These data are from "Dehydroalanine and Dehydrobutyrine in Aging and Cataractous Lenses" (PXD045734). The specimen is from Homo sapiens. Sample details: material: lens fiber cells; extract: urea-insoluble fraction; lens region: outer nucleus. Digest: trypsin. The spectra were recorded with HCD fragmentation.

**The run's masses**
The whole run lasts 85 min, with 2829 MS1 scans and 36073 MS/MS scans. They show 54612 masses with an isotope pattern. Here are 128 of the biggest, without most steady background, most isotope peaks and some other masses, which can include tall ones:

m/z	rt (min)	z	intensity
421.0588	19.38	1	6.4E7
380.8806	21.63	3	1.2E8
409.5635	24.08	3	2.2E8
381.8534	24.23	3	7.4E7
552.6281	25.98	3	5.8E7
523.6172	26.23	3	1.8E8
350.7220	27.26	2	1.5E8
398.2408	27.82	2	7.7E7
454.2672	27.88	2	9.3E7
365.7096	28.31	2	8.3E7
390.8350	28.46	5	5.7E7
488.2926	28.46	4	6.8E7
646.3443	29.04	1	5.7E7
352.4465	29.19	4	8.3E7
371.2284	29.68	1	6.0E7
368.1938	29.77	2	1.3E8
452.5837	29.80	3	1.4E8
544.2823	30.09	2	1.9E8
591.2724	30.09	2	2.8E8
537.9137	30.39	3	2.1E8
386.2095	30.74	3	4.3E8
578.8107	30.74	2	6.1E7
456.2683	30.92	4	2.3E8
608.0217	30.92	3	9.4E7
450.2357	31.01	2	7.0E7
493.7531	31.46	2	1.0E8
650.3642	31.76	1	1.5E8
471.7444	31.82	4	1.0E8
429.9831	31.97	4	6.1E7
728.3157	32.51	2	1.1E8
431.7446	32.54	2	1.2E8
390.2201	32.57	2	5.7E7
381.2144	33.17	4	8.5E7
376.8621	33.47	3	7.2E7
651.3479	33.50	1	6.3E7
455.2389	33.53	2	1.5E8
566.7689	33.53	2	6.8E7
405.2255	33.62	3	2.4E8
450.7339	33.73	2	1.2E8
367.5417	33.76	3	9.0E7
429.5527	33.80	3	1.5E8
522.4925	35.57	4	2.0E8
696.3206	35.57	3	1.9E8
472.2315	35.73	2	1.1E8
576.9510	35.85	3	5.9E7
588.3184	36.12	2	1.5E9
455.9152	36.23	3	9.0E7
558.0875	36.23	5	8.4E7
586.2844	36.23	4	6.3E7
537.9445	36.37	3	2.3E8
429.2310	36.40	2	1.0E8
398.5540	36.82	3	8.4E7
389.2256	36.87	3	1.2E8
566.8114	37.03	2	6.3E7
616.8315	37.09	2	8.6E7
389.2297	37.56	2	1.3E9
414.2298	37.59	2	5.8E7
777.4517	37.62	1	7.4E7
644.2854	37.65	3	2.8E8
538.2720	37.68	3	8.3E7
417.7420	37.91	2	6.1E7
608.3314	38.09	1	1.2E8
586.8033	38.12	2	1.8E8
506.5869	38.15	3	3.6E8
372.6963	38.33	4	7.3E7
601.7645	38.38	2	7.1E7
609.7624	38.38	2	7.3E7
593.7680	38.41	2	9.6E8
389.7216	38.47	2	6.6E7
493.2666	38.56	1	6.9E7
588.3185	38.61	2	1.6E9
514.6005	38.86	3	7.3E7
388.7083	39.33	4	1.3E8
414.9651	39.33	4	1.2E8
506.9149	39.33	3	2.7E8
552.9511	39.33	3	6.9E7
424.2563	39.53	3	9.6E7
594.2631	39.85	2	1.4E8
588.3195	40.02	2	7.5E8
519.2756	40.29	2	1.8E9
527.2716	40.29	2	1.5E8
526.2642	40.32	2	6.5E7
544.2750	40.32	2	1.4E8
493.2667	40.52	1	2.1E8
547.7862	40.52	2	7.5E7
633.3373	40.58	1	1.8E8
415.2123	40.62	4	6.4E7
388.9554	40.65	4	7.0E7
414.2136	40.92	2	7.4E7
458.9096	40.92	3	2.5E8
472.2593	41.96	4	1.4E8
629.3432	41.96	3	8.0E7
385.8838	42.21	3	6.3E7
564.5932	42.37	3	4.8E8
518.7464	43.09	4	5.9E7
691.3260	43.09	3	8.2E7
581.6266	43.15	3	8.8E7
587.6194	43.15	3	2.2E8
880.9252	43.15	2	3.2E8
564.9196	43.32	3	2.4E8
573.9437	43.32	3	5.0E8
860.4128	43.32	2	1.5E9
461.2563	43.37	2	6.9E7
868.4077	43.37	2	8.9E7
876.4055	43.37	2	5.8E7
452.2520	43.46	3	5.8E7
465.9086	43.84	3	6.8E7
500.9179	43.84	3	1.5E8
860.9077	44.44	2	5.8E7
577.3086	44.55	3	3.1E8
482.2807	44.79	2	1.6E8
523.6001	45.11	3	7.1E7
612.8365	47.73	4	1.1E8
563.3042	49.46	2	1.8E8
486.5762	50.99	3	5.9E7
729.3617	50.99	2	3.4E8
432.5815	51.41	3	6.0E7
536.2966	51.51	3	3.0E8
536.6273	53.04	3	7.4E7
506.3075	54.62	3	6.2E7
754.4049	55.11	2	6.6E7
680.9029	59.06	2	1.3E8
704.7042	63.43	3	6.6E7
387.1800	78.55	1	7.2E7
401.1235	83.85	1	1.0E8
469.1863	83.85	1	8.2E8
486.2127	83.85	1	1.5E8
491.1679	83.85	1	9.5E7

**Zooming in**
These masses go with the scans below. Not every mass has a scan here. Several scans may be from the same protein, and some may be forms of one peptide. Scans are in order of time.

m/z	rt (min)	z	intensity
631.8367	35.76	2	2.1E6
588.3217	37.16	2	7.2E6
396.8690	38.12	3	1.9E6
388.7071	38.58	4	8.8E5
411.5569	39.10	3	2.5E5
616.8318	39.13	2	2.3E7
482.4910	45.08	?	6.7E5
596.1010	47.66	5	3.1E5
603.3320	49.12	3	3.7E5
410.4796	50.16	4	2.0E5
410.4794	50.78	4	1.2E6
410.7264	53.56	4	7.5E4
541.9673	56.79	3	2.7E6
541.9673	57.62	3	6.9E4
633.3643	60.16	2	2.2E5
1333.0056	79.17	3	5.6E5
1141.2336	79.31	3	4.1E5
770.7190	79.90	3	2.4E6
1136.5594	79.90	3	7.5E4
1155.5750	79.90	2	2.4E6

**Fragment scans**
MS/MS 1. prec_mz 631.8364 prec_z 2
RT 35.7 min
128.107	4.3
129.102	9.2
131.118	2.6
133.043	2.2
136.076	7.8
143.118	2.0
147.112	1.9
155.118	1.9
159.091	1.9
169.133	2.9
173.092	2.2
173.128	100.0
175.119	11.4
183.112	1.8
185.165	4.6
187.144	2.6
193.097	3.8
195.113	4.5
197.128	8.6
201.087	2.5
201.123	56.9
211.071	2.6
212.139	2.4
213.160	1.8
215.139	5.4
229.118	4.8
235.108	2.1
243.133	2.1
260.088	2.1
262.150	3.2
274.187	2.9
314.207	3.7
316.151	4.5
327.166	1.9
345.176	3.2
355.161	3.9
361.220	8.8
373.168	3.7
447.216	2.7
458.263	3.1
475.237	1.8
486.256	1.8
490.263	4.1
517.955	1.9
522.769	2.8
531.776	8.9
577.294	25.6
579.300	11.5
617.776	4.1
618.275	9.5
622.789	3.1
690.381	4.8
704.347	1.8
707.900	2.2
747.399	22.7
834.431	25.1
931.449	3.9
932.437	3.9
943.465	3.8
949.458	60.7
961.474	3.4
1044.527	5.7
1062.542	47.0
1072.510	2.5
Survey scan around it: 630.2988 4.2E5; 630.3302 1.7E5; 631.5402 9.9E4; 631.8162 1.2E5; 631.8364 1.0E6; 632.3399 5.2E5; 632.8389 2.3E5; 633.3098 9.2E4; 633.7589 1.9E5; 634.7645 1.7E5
First choice: TVLDSGISEVRS [0.99]
Explained peaks: 173.128 = a2; 183.112 = b2-H2O; 185.165 = int VL-CO; 201.123 = b2; 213.160 = int VL; 229.118 = int LD; 260.088 = int DSG; 262.150 = y2; 314.207 = b3; 316.151 = int LDS; 345.176 = int SGIS; 361.220 = y3; 373.168 = int LDSG; 475.237 = y9++; 490.263 = y4; 522.769 = y10-H2O++; 531.776 = y10++; 577.294 = y5; 690.381 = y6; 747.399 = y7; 834.431 = y8; 931.449 = y9-H2O; 932.437 = y9-NH3; 949.458 = y9; 1044.527 = y10-H2O; 1062.542 = y10

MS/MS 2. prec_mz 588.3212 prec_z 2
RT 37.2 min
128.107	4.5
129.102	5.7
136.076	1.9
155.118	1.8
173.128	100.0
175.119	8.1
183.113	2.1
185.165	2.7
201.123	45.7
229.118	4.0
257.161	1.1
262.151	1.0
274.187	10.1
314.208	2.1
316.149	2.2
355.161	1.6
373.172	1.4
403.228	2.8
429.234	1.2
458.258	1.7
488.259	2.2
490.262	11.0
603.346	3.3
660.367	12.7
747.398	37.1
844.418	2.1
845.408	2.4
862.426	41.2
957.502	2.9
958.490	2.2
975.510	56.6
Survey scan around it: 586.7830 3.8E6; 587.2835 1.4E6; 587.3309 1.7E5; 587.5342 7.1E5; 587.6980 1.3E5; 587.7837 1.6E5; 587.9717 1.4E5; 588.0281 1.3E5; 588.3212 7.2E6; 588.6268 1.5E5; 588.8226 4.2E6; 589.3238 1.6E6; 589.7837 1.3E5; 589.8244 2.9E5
Compared with scan 1, the neutral mass is about 87.03 Da lighter. The peaks in common include that scan's b2 and b3. Moved by the same mass: scan 1's y2 to 175.119 (y1 here), y3 to 274.187 (y2 here), y4 to 403.228 (y3 here), y5 to 490.262 (y4 here), y6 to 603.346 (y5 here).
First choice: TVLDSGISEVR [0.99]
Explained peaks: 173.128 = a2; 175.119 = y1; 183.113 = b2-H2O; 201.123 = b2; 229.118 = int LD; 257.161 = y2-NH3; 274.187 = y2; 314.208 = b3; 316.149 = int LDS; 373.172 = int LDSG; 403.228 = y3; 429.234 = b4; 488.259 = y9++; 490.262 = y4; 603.346 = y5; 660.367 = y6; 747.398 = y7; 844.418 = y8-H2O; 862.426 = y8; 957.502 = y9-H2O; 958.490 = y9-NH3; 975.510 = y9

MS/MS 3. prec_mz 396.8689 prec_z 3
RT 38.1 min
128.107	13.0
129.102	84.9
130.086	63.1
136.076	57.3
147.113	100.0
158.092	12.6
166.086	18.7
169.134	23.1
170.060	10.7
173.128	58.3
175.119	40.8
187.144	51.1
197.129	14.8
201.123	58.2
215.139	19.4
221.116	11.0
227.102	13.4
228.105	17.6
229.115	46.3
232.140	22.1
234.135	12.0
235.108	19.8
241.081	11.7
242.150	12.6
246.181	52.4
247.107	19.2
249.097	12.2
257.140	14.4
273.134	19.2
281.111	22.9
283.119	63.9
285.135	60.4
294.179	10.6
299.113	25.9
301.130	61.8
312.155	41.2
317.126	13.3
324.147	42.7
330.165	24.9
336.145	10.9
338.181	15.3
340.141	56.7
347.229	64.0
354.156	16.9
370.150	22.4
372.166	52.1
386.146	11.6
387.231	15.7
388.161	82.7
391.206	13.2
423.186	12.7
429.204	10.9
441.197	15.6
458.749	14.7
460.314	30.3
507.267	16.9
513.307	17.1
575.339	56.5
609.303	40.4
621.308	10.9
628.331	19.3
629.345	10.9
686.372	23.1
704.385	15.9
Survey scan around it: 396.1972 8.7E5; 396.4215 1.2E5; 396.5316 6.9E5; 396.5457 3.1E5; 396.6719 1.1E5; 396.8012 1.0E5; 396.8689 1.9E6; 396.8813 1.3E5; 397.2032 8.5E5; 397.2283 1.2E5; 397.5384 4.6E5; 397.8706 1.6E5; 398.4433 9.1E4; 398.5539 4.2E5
First choice: HFSP(ox)EDLTVK [0.40]; H(ox)FSPEDLTVK [0.35]
The doubt is over which residue is modified.
Explained peaks, assuming the first: 129.102 = y1-H2O; 130.086 = y1-NH3; 147.113 = y1; 246.181 = y2; 257.140 = a2; 285.135 = b2; 312.155 = int DLT-H2O; 330.165 = int DLT; 347.229 = y3; 354.156 = b3-H2O; 372.166 = b3; 460.314 = y4; 575.339 = y5; 686.372 = y6-H2O; 704.385 = y6

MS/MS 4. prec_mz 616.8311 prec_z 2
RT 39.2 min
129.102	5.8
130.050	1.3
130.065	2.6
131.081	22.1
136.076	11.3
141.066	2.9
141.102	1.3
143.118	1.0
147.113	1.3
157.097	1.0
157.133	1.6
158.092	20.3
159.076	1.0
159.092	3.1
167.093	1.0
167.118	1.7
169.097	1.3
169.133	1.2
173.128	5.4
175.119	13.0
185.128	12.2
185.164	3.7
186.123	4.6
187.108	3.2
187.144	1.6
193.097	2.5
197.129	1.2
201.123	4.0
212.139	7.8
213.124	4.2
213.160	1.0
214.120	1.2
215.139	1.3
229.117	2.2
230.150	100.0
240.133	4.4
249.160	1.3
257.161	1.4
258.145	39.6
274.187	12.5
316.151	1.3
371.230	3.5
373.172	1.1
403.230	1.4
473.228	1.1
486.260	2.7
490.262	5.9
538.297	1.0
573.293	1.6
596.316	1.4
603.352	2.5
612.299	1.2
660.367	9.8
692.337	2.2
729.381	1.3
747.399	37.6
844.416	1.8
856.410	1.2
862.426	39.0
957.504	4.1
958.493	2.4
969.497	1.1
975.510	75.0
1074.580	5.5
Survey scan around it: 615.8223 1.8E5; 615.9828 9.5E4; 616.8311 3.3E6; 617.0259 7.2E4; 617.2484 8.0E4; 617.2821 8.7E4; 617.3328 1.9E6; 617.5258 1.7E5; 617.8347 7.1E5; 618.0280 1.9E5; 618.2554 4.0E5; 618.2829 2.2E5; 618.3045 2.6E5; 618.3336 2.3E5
Relative to scan 2, this peptide measures about 57.02 Da heavier. Recurring here: that scan's y1, y2, y3, y4, y6, y7, y8 and y9. Moved by the same mass: that scan's b2 to 258.145, b3 to 371.230, b4 to 486.260.
First choice: (cam)-TVLDSGISEVR [0.85]
Explained peaks: 131.081 = a1; 158.092 = y1-NH3; 159.076 = b1; 173.128 = int IS-CO; 175.119 = y1; 185.164 = int VL-CO; 201.123 = int IS; 213.160 = int VL; 229.117 = int LD; 230.150 = a2; 240.133 = b2-H2O; 257.161 = y2-NH3; 258.145 = b2; 274.187 = y2; 316.151 = int LDS; 371.230 = b3; 373.172 = int LDSG; 403.230 = y3; 486.260 = b4; 490.262 = y4; 573.293 = b5; 612.299 = b6-H2O; 660.367 = y6; 747.399 = y7; 844.416 = y8-H2O; 862.426 = y8; 957.504 = y9-H2O; 975.510 = y9; 1074.580 = y10

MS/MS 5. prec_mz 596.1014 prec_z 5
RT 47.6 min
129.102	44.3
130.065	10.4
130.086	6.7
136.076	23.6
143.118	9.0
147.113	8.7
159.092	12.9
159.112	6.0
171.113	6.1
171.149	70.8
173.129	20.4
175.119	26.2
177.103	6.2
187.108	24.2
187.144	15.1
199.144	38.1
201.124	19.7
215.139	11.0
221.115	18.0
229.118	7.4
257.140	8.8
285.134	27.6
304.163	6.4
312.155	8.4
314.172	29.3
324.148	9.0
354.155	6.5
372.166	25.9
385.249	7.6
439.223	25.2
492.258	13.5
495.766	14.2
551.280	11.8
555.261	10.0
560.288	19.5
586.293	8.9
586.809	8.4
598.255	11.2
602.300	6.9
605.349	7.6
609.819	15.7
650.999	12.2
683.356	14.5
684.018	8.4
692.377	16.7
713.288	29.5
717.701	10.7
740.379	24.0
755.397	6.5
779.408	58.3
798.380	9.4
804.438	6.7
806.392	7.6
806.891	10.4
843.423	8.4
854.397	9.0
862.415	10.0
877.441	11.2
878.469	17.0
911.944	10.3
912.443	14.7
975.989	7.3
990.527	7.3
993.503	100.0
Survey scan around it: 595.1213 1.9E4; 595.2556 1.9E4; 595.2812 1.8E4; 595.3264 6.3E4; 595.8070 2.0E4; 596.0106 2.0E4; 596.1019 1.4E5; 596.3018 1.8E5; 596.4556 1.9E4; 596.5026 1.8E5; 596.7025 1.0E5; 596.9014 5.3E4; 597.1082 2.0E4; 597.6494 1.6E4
First choice: HFSPEDLTVKVQDDFVEIHGKHNER [0.99]
Explained peaks: 175.119 = y1; 257.140 = a2; 285.134 = b2; 304.163 = y2; 354.155 = b3-H2O; 372.166 = b3; 439.223 = y7++; 495.766 = y8++; 551.280 = y9-H2O++; 555.261 = y4; 560.288 = y9++; 598.255 = b5; 609.819 = y10++; 650.999 = y16+++; 683.356 = y5; 684.018 = y17+++; 713.288 = b6; 717.701 = y18+++; 740.379 = y6; 755.397 = y19+++; 798.380 = y13++; 806.392 = b14++; 806.891 = b14++ iso1; 862.415 = y14++; 877.441 = y7; 911.944 = y15++; 912.443 = y15++ iso1; 975.989 = y16++; 990.527 = y8
Another precursor seems to contribute: VVNVSSIMSVR, 2+, precursor 595.84. Ions: 199.144 = b2; 492.258 = y4; 692.377 = y6; 779.408 = y7; 878.469 = y8

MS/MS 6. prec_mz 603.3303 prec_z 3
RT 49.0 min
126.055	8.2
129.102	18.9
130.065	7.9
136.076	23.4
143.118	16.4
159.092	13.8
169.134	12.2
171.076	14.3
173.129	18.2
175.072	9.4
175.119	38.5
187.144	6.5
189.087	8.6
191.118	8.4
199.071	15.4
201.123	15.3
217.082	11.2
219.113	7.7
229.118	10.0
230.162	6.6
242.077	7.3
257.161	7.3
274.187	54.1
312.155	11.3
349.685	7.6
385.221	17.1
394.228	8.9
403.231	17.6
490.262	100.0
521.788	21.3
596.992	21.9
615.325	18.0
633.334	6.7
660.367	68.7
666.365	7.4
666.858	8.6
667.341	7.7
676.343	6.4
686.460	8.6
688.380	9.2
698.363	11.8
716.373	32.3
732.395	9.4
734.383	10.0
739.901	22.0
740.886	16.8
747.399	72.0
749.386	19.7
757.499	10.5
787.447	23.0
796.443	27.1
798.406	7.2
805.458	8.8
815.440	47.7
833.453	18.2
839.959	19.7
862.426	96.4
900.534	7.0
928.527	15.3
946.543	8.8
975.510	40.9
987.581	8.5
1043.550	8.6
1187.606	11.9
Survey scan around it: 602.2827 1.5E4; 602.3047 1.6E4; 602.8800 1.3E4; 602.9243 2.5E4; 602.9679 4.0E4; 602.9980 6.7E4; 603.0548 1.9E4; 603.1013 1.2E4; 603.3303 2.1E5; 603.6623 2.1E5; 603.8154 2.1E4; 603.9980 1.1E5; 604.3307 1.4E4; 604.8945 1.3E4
Compared with scan 4, the neutral mass is about 575.32 Da heavier. Shared peaks include that scan's y1, y2, y3, y4, y6, y7, y8 and y9. Moved by the same mass: that scan's b1 to 734.383 (b6 here), b2 to 833.453 (b7 here), b3 to 946.543 (b8 here).
First choice: Q(deam)SLFRTVLDSGISEVR [0.99]
Explained peaks: 173.129 = int SL-CO; 175.119 = y1; 189.087 = a2; 199.071 = b2-H2O; 201.123 = int SL; 217.082 = b2; 229.118 = int LD; 257.161 = y2-NH3; 274.187 = y2; 312.155 = b3-H2O; 385.221 = y3-H2O; 403.231 = y3; 490.262 = y4; 615.325 = b5-H2O; 633.334 = b5; 660.367 = y6; 666.365 = y12++; 716.373 = b6-H2O; 734.383 = b6; 739.901 = y13++; 747.399 = y7; 796.443 = y14++; 805.458 = a7; 815.440 = b7-H2O; 833.453 = b7; 839.959 = y15++; 862.426 = y8; 928.527 = b8-H2O; 946.543 = b8; 975.510 = y9; 1043.550 = b9-H2O; 1187.606 = b11-H2O

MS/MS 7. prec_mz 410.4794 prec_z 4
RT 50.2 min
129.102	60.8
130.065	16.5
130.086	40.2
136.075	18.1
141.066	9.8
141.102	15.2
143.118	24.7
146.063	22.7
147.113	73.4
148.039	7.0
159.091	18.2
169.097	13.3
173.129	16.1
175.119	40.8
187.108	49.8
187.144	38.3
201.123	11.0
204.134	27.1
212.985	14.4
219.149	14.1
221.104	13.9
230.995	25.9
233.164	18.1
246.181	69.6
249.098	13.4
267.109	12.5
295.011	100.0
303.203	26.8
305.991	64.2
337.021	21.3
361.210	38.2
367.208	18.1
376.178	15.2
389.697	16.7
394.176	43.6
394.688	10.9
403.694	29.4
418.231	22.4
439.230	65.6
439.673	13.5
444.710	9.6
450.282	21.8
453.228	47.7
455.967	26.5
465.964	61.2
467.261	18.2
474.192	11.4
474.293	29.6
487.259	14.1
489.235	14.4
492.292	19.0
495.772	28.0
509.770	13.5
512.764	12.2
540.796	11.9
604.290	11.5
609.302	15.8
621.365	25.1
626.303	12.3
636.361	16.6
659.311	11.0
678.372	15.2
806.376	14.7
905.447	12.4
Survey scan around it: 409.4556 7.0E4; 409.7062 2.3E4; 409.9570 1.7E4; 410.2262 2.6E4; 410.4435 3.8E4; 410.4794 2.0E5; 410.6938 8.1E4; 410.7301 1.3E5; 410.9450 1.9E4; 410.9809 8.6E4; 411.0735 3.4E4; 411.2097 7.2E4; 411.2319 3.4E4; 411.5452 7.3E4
First choice: SDRDK(cam)FVIFLDVK [0.60]; (cam)-SDRDKFVIFLDVK [0.10]
The doubt is over which residue is modified.
Explained peaks, assuming the first: 129.102 = y1-H2O; 130.086 = y1-NH3; 147.113 = y1; 246.181 = y2; 361.210 = y3; 394.688 = b6-H2O++; 403.694 = b6++; 444.710 = b7-NH3++; 453.228 = b7++; 474.192 = b4; 474.293 = y4; 509.770 = b8++; 621.365 = y5; 659.311 = b5; 806.376 = b6; 905.447 = b7

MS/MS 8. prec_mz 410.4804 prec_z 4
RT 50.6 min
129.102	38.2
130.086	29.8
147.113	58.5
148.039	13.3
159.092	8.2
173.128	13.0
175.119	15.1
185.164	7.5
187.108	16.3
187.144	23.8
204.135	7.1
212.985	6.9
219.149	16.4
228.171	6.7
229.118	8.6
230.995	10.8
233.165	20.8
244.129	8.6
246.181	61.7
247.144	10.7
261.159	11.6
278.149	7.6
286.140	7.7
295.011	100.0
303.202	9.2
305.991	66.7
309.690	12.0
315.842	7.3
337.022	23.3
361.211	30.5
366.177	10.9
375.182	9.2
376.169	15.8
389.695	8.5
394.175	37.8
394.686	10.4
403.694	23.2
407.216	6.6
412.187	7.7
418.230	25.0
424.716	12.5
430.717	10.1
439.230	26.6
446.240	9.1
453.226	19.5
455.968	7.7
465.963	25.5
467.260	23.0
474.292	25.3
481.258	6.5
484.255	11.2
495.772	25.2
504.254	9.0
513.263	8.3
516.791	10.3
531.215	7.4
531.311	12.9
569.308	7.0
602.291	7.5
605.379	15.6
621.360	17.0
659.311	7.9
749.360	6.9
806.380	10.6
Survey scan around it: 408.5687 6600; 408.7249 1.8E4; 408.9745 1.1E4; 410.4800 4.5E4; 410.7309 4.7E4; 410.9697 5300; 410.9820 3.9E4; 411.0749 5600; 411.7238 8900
First choice: (cam)-SDRDKFVIFLDVK [0.60]; SDRD(cam)KFVIFLDVK [0.05]; SD(cam)RDKFVIFLDVK [0.05]
The doubt is over which residue is modified.
Explained peaks, assuming the first: 129.102 = y1-H2O; 130.086 = y1-NH3; 147.113 = y1; 228.171 = y2-H2O; 246.181 = y2; 361.211 = y3; 394.686 = b6-H2O++; 403.694 = b6++; 453.226 = b7++; 474.292 = y4; 531.215 = b4; 621.360 = y5; 659.311 = b5; 806.380 = b6

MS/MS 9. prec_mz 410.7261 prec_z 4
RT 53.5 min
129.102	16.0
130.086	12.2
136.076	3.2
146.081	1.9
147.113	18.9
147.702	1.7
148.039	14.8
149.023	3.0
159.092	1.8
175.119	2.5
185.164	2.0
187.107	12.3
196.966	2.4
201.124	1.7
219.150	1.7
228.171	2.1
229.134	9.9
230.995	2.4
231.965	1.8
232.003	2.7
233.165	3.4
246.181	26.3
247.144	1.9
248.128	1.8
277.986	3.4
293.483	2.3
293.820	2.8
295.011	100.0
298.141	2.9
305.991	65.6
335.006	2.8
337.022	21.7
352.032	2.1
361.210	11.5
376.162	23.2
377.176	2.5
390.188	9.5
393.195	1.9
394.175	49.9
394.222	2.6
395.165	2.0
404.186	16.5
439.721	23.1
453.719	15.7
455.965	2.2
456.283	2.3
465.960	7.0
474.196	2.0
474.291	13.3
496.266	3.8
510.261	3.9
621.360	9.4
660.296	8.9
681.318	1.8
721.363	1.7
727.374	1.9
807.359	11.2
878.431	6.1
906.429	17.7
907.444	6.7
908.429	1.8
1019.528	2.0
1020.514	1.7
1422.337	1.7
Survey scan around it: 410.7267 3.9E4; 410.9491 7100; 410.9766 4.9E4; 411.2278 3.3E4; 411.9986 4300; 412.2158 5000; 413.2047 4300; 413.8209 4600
First choice: SDRDK(cm)FVIFLDVK [0.75]
Explained peaks: 129.102 = y1-H2O; 130.086 = y1-NH3; 147.113 = y1; 228.171 = y2-H2O; 229.134 = y4-NH3++; 246.181 = y2; 361.210 = y3; 404.186 = b6++; 453.719 = b7++; 456.283 = y4-H2O; 474.196 = b4; 474.291 = y4; 510.261 = b8++; 621.360 = y5; 660.296 = b5; 807.359 = b6; 878.431 = a7; 906.429 = b7; 1019.528 = b8

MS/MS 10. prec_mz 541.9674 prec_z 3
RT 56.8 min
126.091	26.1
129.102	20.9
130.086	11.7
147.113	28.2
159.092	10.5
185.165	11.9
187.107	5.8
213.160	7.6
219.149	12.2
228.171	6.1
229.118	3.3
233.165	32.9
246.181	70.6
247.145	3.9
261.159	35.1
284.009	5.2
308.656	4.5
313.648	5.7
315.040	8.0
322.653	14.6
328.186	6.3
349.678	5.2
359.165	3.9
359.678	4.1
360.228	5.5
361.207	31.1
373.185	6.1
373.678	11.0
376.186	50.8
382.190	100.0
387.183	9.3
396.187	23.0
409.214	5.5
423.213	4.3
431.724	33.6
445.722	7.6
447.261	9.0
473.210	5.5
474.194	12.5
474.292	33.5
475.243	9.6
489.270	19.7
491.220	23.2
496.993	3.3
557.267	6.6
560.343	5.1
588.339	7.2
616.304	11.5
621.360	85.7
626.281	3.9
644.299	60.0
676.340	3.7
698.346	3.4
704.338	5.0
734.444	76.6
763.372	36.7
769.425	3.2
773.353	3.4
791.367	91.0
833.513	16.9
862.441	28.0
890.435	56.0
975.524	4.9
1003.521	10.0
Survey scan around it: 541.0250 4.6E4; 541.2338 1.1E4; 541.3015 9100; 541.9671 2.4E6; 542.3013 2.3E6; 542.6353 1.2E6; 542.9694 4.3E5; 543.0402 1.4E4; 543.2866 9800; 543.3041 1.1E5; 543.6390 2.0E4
First choice: SDRDK(ac)FVIFLDVK [0.90]
Explained peaks: 126.091 = imm K(ac)-NH3; 129.102 = y1-H2O; 130.086 = y1-NH3; 147.113 = y1; 185.165 = int VI-CO; 213.160 = int VI; 219.149 = int FV-CO; 228.171 = y2-H2O; 229.118 = int LD; 233.165 = int IF-CO; 246.181 = y2; 247.145 = int FV; 261.159 = int IF; 313.648 = b5-H2O++; 322.653 = b5++; 328.186 = int LDV; 359.165 = b3; 360.228 = int FVI; 361.207 = y3; 376.186 = int FLD; 387.183 = b6-H2O++; 396.187 = b6++; 445.722 = b7++; 474.194 = b4; 474.292 = y4; 489.270 = int IFLD; 557.267 = int DRDK(ac); 616.304 = a5; 621.360 = y5; 644.299 = b5; 734.444 = y6; 763.372 = a6; 773.353 = b6-H2O; 791.367 = b6; 833.513 = y7; 862.441 = a7; 890.435 = b7; 975.524 = a8; 1003.521 = b8

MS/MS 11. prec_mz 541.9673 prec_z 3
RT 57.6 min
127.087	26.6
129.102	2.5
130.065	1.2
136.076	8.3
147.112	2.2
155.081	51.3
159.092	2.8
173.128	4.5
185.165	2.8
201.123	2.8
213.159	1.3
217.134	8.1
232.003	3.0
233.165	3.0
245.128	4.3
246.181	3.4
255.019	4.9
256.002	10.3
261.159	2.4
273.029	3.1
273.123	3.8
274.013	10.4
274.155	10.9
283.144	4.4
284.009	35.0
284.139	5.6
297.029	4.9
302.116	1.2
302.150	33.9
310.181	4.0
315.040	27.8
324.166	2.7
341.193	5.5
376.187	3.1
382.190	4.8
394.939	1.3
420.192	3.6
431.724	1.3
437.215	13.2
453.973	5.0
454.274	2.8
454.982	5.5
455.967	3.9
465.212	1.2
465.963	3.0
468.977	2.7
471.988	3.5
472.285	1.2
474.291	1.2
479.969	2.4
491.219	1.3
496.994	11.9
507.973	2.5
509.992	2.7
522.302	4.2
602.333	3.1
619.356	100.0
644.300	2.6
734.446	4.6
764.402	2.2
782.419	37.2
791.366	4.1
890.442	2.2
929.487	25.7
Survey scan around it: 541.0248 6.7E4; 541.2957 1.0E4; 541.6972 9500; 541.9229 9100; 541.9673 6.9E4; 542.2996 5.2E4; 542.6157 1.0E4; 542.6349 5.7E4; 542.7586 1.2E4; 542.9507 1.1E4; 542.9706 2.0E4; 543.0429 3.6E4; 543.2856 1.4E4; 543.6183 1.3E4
First choice: SDRDK(ac)FVIFLDVK [0.35]
Explained peaks: 129.102 = y1-H2O; 147.112 = y1; 246.181 = y2; 437.215 = b7-NH3++; 474.291 = y4; 644.300 = b5; 734.446 = y6; 791.366 = b6; 890.442 = b7

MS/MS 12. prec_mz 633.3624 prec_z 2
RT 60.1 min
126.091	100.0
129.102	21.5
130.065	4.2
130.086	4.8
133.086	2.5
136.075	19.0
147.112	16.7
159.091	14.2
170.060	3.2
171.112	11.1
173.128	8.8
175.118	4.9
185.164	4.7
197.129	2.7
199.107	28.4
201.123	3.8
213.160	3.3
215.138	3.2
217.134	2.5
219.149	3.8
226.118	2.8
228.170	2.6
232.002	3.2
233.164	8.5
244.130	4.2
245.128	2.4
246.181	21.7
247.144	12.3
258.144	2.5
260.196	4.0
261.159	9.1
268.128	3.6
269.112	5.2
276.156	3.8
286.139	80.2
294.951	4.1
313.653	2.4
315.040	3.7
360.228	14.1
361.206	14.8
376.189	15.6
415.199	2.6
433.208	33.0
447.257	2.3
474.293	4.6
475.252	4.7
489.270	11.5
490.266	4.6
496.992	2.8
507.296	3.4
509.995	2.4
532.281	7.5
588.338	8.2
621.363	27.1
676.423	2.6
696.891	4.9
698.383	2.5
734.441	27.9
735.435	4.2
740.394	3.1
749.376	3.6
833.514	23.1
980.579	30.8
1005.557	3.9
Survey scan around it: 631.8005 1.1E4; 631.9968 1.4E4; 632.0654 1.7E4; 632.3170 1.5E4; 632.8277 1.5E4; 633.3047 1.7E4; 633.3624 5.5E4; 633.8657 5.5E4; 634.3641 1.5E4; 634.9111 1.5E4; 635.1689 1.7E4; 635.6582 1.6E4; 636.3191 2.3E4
Against scan 10, this peptide measures about 358.17 Da lighter. Recurring here: scan 10's y1, y2, y3, y4, y5, y6 and y7. Moved by the same mass: scan 10's b6 to 433.208 (b3 here).
First choice: DK(ac)FVIFLDVK [0.70]; (ac)-DKFVIFLDVK [0.20]
The doubt is over which residue is modified.
Explained peaks, assuming the first: 126.091 = imm K(ac)-NH3; 129.102 = y1-H2O; 130.086 = y1-NH3; 147.112 = y1; 185.164 = int VI-CO; 213.160 = int VI; 219.149 = int FV-CO; 228.170 = y2-H2O; 233.164 = int IF-CO; 246.181 = y2; 247.144 = int FV; 258.144 = a2; 261.159 = int IF; 268.128 = b2-H2O; 269.112 = b2-NH3; 286.139 = b2; 360.228 = int FVI; 361.206 = y3; 376.189 = int FLD; 415.199 = b3-H2O; 433.208 = b3; 474.293 = y4; 475.252 = int FLDV; 489.270 = int IFLD; 507.296 = int FVIF; 532.281 = b4; 621.363 = y5; 734.441 = y6; 833.514 = y7; 980.579 = y8

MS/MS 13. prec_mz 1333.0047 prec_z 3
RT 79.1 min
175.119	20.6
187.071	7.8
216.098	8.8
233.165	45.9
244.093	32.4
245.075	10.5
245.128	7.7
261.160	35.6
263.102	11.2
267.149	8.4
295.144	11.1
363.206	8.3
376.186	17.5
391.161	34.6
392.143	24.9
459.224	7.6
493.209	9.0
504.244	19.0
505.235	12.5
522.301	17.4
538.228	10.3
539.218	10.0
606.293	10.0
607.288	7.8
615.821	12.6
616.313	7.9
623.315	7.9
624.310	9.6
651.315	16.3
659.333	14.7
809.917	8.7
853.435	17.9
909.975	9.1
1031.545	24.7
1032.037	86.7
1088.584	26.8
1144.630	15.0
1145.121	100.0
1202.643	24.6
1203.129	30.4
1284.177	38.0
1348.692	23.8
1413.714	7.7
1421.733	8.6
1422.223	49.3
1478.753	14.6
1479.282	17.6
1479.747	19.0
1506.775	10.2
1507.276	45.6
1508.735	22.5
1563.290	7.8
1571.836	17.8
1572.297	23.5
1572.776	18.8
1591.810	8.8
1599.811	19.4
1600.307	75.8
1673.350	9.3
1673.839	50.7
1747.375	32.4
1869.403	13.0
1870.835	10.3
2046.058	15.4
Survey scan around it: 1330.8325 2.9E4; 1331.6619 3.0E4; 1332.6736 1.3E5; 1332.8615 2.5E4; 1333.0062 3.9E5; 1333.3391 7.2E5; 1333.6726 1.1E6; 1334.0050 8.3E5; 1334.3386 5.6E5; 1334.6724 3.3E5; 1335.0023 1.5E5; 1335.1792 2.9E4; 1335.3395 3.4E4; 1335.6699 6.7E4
First choice: LFDQFFGEGLFEYDLLPFLSSTISPYYRQ(deam)SLFR [0.90]
Explained peaks: 175.119 = y1; 187.071 = int GE; 216.098 = int DQ-CO; 233.165 = a2; 244.093 = int DQ; 245.128 = int PF; 261.160 = b2; 263.102 = int FD; 267.149 = int FF-CO; 295.144 = int FF; 376.186 = b3; 391.161 = int FDQ; 504.244 = b4; 522.301 = y4; 538.228 = int FDQF; 615.821 = y9++; 651.315 = b5; 659.333 = y10++; 809.917 = y13++; 853.435 = y14++; 909.975 = y15++; 1032.037 = y17++; 1088.584 = y18++; 1145.121 = y19++; 1202.643 = y20++; 1284.177 = y21++; 1348.692 = y22++; 1413.714 = y11-NH3; 1422.223 = y23++; 1478.753 = y24++; 1507.276 = y25++; 1563.290 = y26-NH3++; 1591.810 = y27-NH3++; 1600.307 = y27++; 1673.839 = b28++; 1747.375 = y29++; 2046.058 = y17-NH3

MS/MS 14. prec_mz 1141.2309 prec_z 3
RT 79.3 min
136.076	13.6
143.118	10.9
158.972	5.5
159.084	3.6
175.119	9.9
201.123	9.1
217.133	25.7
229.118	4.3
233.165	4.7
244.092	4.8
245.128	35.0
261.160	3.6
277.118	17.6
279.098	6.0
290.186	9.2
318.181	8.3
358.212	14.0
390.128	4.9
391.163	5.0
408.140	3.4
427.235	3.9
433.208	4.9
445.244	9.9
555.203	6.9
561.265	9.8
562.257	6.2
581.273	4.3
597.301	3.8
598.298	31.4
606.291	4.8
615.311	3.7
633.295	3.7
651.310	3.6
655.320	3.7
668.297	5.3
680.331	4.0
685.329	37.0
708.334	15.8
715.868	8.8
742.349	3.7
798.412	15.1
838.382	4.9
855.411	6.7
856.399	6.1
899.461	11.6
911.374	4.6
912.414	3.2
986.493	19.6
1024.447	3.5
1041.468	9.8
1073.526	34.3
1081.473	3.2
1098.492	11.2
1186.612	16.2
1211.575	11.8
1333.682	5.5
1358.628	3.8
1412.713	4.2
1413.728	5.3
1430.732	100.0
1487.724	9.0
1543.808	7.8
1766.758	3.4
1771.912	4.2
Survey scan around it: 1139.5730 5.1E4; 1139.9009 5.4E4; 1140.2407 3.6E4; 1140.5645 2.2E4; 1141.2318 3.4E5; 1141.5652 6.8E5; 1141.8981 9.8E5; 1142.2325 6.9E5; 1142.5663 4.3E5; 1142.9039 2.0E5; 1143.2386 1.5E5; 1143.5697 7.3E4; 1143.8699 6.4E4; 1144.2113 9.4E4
First choice: (cam)-LFDQFFGEGLFEYDLLPFLSSTISPYYR [0.60]; LFD(cam)QFFGEGLFEYDLLPFLSSTISPYYR [0.05]
The doubt is over which residue is modified.
Explained peaks, assuming the first: 136.076 = imm Y; 143.118 = a1; 175.119 = y1; 201.123 = int LS; 217.133 = int PF-CO; 229.118 = int DL; 233.165 = int LF-CO; 244.092 = int DQ; 245.128 = int PF; 261.160 = int LF; 277.118 = int FE; 279.098 = int YD; 290.186 = a2; 318.181 = b2; 358.212 = int LPF; 390.128 = int EYD-H2O; 391.163 = int FDQ; 408.140 = int EYD; 433.208 = b3; 445.244 = int PFLS; 561.265 = b4; 581.273 = y4-NH3; 598.298 = y4; 668.297 = y5-NH3; 685.329 = y5; 708.334 = b5; 715.868 = y12++; 798.412 = y6; 838.382 = b6-NH3; 855.411 = b6; 899.461 = y7; 986.493 = y8; 1024.447 = b8-NH3; 1041.468 = b8; 1073.526 = y9; 1098.492 = b9; 1186.612 = y10; 1211.575 = b10; 1333.682 = y11; 1358.628 = b11; 1412.713 = y12-H2O; 1413.728 = y12-H2O iso1; 1430.732 = y12; 1543.808 = y13; 1771.912 = y15

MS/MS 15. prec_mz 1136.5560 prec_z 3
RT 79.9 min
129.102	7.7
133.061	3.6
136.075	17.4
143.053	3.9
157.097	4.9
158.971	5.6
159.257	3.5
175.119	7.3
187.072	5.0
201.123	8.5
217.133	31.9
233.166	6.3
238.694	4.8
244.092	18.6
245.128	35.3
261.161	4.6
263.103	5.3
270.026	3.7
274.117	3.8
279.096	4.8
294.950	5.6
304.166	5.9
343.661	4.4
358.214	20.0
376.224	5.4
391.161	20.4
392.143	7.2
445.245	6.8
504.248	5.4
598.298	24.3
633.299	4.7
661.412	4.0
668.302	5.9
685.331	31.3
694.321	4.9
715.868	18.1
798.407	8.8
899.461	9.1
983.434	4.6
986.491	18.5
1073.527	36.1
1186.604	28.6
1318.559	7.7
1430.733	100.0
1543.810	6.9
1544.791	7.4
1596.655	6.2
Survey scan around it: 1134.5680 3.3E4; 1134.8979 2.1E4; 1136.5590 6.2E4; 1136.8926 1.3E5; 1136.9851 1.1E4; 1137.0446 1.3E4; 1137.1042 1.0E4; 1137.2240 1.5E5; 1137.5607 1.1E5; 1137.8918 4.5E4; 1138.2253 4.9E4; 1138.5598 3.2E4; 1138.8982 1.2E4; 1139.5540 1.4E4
First choice: unidentified

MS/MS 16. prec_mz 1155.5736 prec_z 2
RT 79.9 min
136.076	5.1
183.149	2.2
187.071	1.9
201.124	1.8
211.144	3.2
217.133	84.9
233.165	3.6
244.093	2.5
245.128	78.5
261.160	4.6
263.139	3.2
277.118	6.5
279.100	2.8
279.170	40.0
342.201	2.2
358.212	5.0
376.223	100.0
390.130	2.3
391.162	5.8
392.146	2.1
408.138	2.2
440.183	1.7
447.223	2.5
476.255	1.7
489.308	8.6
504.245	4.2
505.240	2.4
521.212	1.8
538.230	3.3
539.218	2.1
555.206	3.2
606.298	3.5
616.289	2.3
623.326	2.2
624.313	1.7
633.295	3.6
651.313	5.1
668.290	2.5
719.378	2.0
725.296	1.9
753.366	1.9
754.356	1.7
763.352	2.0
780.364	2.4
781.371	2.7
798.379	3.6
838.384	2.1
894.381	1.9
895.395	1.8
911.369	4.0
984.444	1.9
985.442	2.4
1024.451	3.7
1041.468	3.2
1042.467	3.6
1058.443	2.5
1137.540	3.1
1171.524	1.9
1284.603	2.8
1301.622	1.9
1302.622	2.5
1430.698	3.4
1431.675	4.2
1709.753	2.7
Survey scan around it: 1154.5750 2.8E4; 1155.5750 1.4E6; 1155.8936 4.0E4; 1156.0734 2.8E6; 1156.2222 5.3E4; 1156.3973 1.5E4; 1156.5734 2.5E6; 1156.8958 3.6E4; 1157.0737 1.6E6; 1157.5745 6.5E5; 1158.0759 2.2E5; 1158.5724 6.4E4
Against scan 13, this peptide measures about 1686.86 Da lighter. Recurring here: scan 13's b2, b4 and b5.
First choice: LFDQFFGEGLFEYDLLPFL [0.99]
Explained peaks: 136.076 = imm Y; 183.149 = int LP-CO; 187.071 = int GE; 211.144 = int LP; 217.133 = int PF-CO; 233.165 = a2; 244.093 = int DQ; 245.128 = int PF; 261.160 = b2; 277.118 = int FE; 279.170 = y2; 342.201 = int DLL; 358.212 = y3-H2O; 376.223 = y3; 390.130 = int EYD-H2O; 391.162 = int FDQ; 408.138 = int EYD; 440.183 = int FEY; 447.223 = int EGLF; 489.308 = y4; 504.245 = b4; 538.230 = int FDQF; 555.206 = int FEYD; 651.313 = b5; 780.364 = b6-H2O; 798.379 = b6; 838.384 = b7-NH3; 984.444 = b8; 985.442 = b8 iso1; 1041.468 = b9; 1042.467 = b9 iso1; 1284.603 = b11-NH3; 1301.622 = b11; 1302.622 = b11 iso1

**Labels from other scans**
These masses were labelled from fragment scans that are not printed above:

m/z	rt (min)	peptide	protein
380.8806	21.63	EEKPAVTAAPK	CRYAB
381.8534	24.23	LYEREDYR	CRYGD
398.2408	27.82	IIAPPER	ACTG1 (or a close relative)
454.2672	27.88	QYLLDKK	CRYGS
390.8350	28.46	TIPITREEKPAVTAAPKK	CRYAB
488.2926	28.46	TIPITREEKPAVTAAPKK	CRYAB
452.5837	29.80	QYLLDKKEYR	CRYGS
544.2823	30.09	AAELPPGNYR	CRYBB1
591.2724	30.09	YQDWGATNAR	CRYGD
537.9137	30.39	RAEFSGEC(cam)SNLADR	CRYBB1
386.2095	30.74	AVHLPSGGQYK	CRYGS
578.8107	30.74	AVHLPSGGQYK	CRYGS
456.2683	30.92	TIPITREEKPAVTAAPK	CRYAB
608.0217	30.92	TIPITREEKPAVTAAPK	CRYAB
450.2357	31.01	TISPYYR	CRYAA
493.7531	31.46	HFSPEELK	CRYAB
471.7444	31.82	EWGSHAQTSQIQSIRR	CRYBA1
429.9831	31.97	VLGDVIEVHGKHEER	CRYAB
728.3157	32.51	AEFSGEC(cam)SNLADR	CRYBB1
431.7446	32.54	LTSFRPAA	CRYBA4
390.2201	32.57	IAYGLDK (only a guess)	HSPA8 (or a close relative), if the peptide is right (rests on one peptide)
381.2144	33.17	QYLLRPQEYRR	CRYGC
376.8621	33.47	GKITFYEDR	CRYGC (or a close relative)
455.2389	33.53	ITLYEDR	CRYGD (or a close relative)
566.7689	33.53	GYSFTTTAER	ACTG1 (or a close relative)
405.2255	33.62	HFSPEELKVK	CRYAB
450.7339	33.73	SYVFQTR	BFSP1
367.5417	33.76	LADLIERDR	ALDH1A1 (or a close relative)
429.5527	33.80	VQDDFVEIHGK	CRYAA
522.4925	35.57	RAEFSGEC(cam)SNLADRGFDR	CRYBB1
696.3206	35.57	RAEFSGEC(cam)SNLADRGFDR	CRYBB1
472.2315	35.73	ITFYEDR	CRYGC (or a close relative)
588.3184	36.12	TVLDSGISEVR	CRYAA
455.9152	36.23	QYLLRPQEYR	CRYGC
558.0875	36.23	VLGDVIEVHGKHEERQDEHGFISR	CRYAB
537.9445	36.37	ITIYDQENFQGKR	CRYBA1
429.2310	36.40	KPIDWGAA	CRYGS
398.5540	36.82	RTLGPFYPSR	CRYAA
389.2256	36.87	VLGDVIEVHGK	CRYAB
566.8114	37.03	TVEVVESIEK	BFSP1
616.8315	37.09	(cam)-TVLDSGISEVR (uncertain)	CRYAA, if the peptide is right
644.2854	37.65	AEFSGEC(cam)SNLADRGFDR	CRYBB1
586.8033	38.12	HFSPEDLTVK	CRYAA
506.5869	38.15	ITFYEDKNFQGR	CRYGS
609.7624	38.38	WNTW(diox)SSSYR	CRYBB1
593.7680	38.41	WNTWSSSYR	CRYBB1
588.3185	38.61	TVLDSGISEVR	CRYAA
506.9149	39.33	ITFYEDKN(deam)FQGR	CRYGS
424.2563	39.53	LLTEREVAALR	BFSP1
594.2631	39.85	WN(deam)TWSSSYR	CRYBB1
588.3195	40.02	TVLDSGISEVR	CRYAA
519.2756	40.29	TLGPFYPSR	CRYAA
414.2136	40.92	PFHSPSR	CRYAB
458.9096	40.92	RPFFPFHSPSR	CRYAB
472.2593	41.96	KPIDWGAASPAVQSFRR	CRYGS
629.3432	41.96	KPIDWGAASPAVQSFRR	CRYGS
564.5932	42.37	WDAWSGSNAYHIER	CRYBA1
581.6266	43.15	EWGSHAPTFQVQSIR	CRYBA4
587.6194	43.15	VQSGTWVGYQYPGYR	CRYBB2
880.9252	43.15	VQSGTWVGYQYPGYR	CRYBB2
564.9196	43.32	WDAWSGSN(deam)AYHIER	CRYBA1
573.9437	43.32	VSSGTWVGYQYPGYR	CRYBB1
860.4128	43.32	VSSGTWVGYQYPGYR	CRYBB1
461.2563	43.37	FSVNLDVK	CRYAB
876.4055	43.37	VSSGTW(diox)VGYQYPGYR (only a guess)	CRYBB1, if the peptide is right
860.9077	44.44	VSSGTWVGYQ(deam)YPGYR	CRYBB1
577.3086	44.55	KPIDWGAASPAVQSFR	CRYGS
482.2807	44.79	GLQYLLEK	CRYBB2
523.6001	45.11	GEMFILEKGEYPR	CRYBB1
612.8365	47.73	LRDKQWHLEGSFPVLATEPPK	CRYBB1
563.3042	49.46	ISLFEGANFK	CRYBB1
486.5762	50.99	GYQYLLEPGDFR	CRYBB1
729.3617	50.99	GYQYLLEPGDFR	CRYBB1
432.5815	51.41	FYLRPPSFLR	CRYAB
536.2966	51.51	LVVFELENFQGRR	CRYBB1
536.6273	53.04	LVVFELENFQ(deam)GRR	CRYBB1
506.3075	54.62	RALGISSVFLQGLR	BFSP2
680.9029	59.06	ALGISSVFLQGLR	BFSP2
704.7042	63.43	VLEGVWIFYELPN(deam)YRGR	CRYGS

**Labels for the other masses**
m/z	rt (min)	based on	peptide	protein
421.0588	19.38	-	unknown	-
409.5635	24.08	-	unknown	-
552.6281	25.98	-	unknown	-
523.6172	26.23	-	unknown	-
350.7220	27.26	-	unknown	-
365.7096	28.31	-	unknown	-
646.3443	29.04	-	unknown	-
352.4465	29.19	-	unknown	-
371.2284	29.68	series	probably an ethoxylated polymer, one of a series with steps of C2H4O	-
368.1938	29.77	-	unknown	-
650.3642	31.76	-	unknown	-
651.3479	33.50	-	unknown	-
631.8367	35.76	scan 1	TVLDSGISEVRS	CRYAA
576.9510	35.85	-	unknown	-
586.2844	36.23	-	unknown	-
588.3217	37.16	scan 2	TVLDSGISEVR	CRYAA
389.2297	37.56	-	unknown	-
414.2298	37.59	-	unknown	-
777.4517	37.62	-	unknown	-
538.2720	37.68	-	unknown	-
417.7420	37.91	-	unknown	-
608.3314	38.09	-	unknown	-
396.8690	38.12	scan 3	HFSP(ox)EDLTVK (only a guess)	CRYAA, if the peptide is right
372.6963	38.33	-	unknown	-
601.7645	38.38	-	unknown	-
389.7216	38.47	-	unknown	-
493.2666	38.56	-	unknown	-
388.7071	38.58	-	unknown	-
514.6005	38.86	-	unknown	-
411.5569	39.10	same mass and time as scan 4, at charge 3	(cam)-TVLDSGISEVR	CRYAA
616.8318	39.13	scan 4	(cam)-TVLDSGISEVR	CRYAA
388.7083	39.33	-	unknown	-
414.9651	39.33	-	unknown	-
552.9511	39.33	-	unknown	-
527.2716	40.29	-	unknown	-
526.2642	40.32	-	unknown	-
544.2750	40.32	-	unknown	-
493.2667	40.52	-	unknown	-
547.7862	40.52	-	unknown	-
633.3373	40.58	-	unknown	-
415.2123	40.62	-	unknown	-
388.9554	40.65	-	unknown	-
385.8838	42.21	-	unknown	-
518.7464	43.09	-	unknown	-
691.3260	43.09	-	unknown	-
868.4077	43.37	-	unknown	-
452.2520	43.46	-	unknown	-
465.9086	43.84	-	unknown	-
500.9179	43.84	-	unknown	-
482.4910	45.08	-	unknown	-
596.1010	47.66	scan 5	HFSPEDLTVKVQDDFVEIHGKHNER	CRYAA
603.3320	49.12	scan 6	Q(deam)SLFRTVLDSGISEVR	CRYAA
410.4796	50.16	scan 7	SDRDK(cam)FVIFLDVK (uncertain)	CRYAA, if the peptide is right
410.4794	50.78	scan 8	(cam)-SDRDKFVIFLDVK (uncertain)	CRYAA, if the peptide is right
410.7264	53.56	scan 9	SDRDK(cm)FVIFLDVK (uncertain)	CRYAA, if the peptide is right
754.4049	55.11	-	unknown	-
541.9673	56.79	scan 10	SDRDK(ac)FVIFLDVK	CRYAA
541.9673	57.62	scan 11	SDRDK(ac)FVIFLDVK (only a guess)	CRYAA, if the peptide is right
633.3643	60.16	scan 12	DK(ac)FVIFLDVK (site uncertain)	CRYAA
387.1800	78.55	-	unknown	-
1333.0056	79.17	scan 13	LFDQFFGEGLFEYDLLPFLSSTISPYYRQ(deam)SLFR	CRYAA
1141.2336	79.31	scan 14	(cam)-LFDQFFGEGLFEYDLLPFLSSTISPYYR (uncertain)	CRYAA, if the peptide is right
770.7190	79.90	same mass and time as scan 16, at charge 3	LFDQFFGEGLFEYDLLPFL	CRYAA
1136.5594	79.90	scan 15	unknown	-
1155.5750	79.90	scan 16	LFDQFFGEGLFEYDLLPFL	CRYAA
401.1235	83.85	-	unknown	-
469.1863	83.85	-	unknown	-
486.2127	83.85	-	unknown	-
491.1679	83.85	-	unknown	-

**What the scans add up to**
- Scans 1, 2, 4, 5, 6, 10, 12, 13 and 16: 8 peptides of Alpha-crystallin A chain (CRYAA, P02489). These scans cover residues 22-103 of its 173 residues. Scans 3, 7, 8, 9, 11 and 14 may belong here too.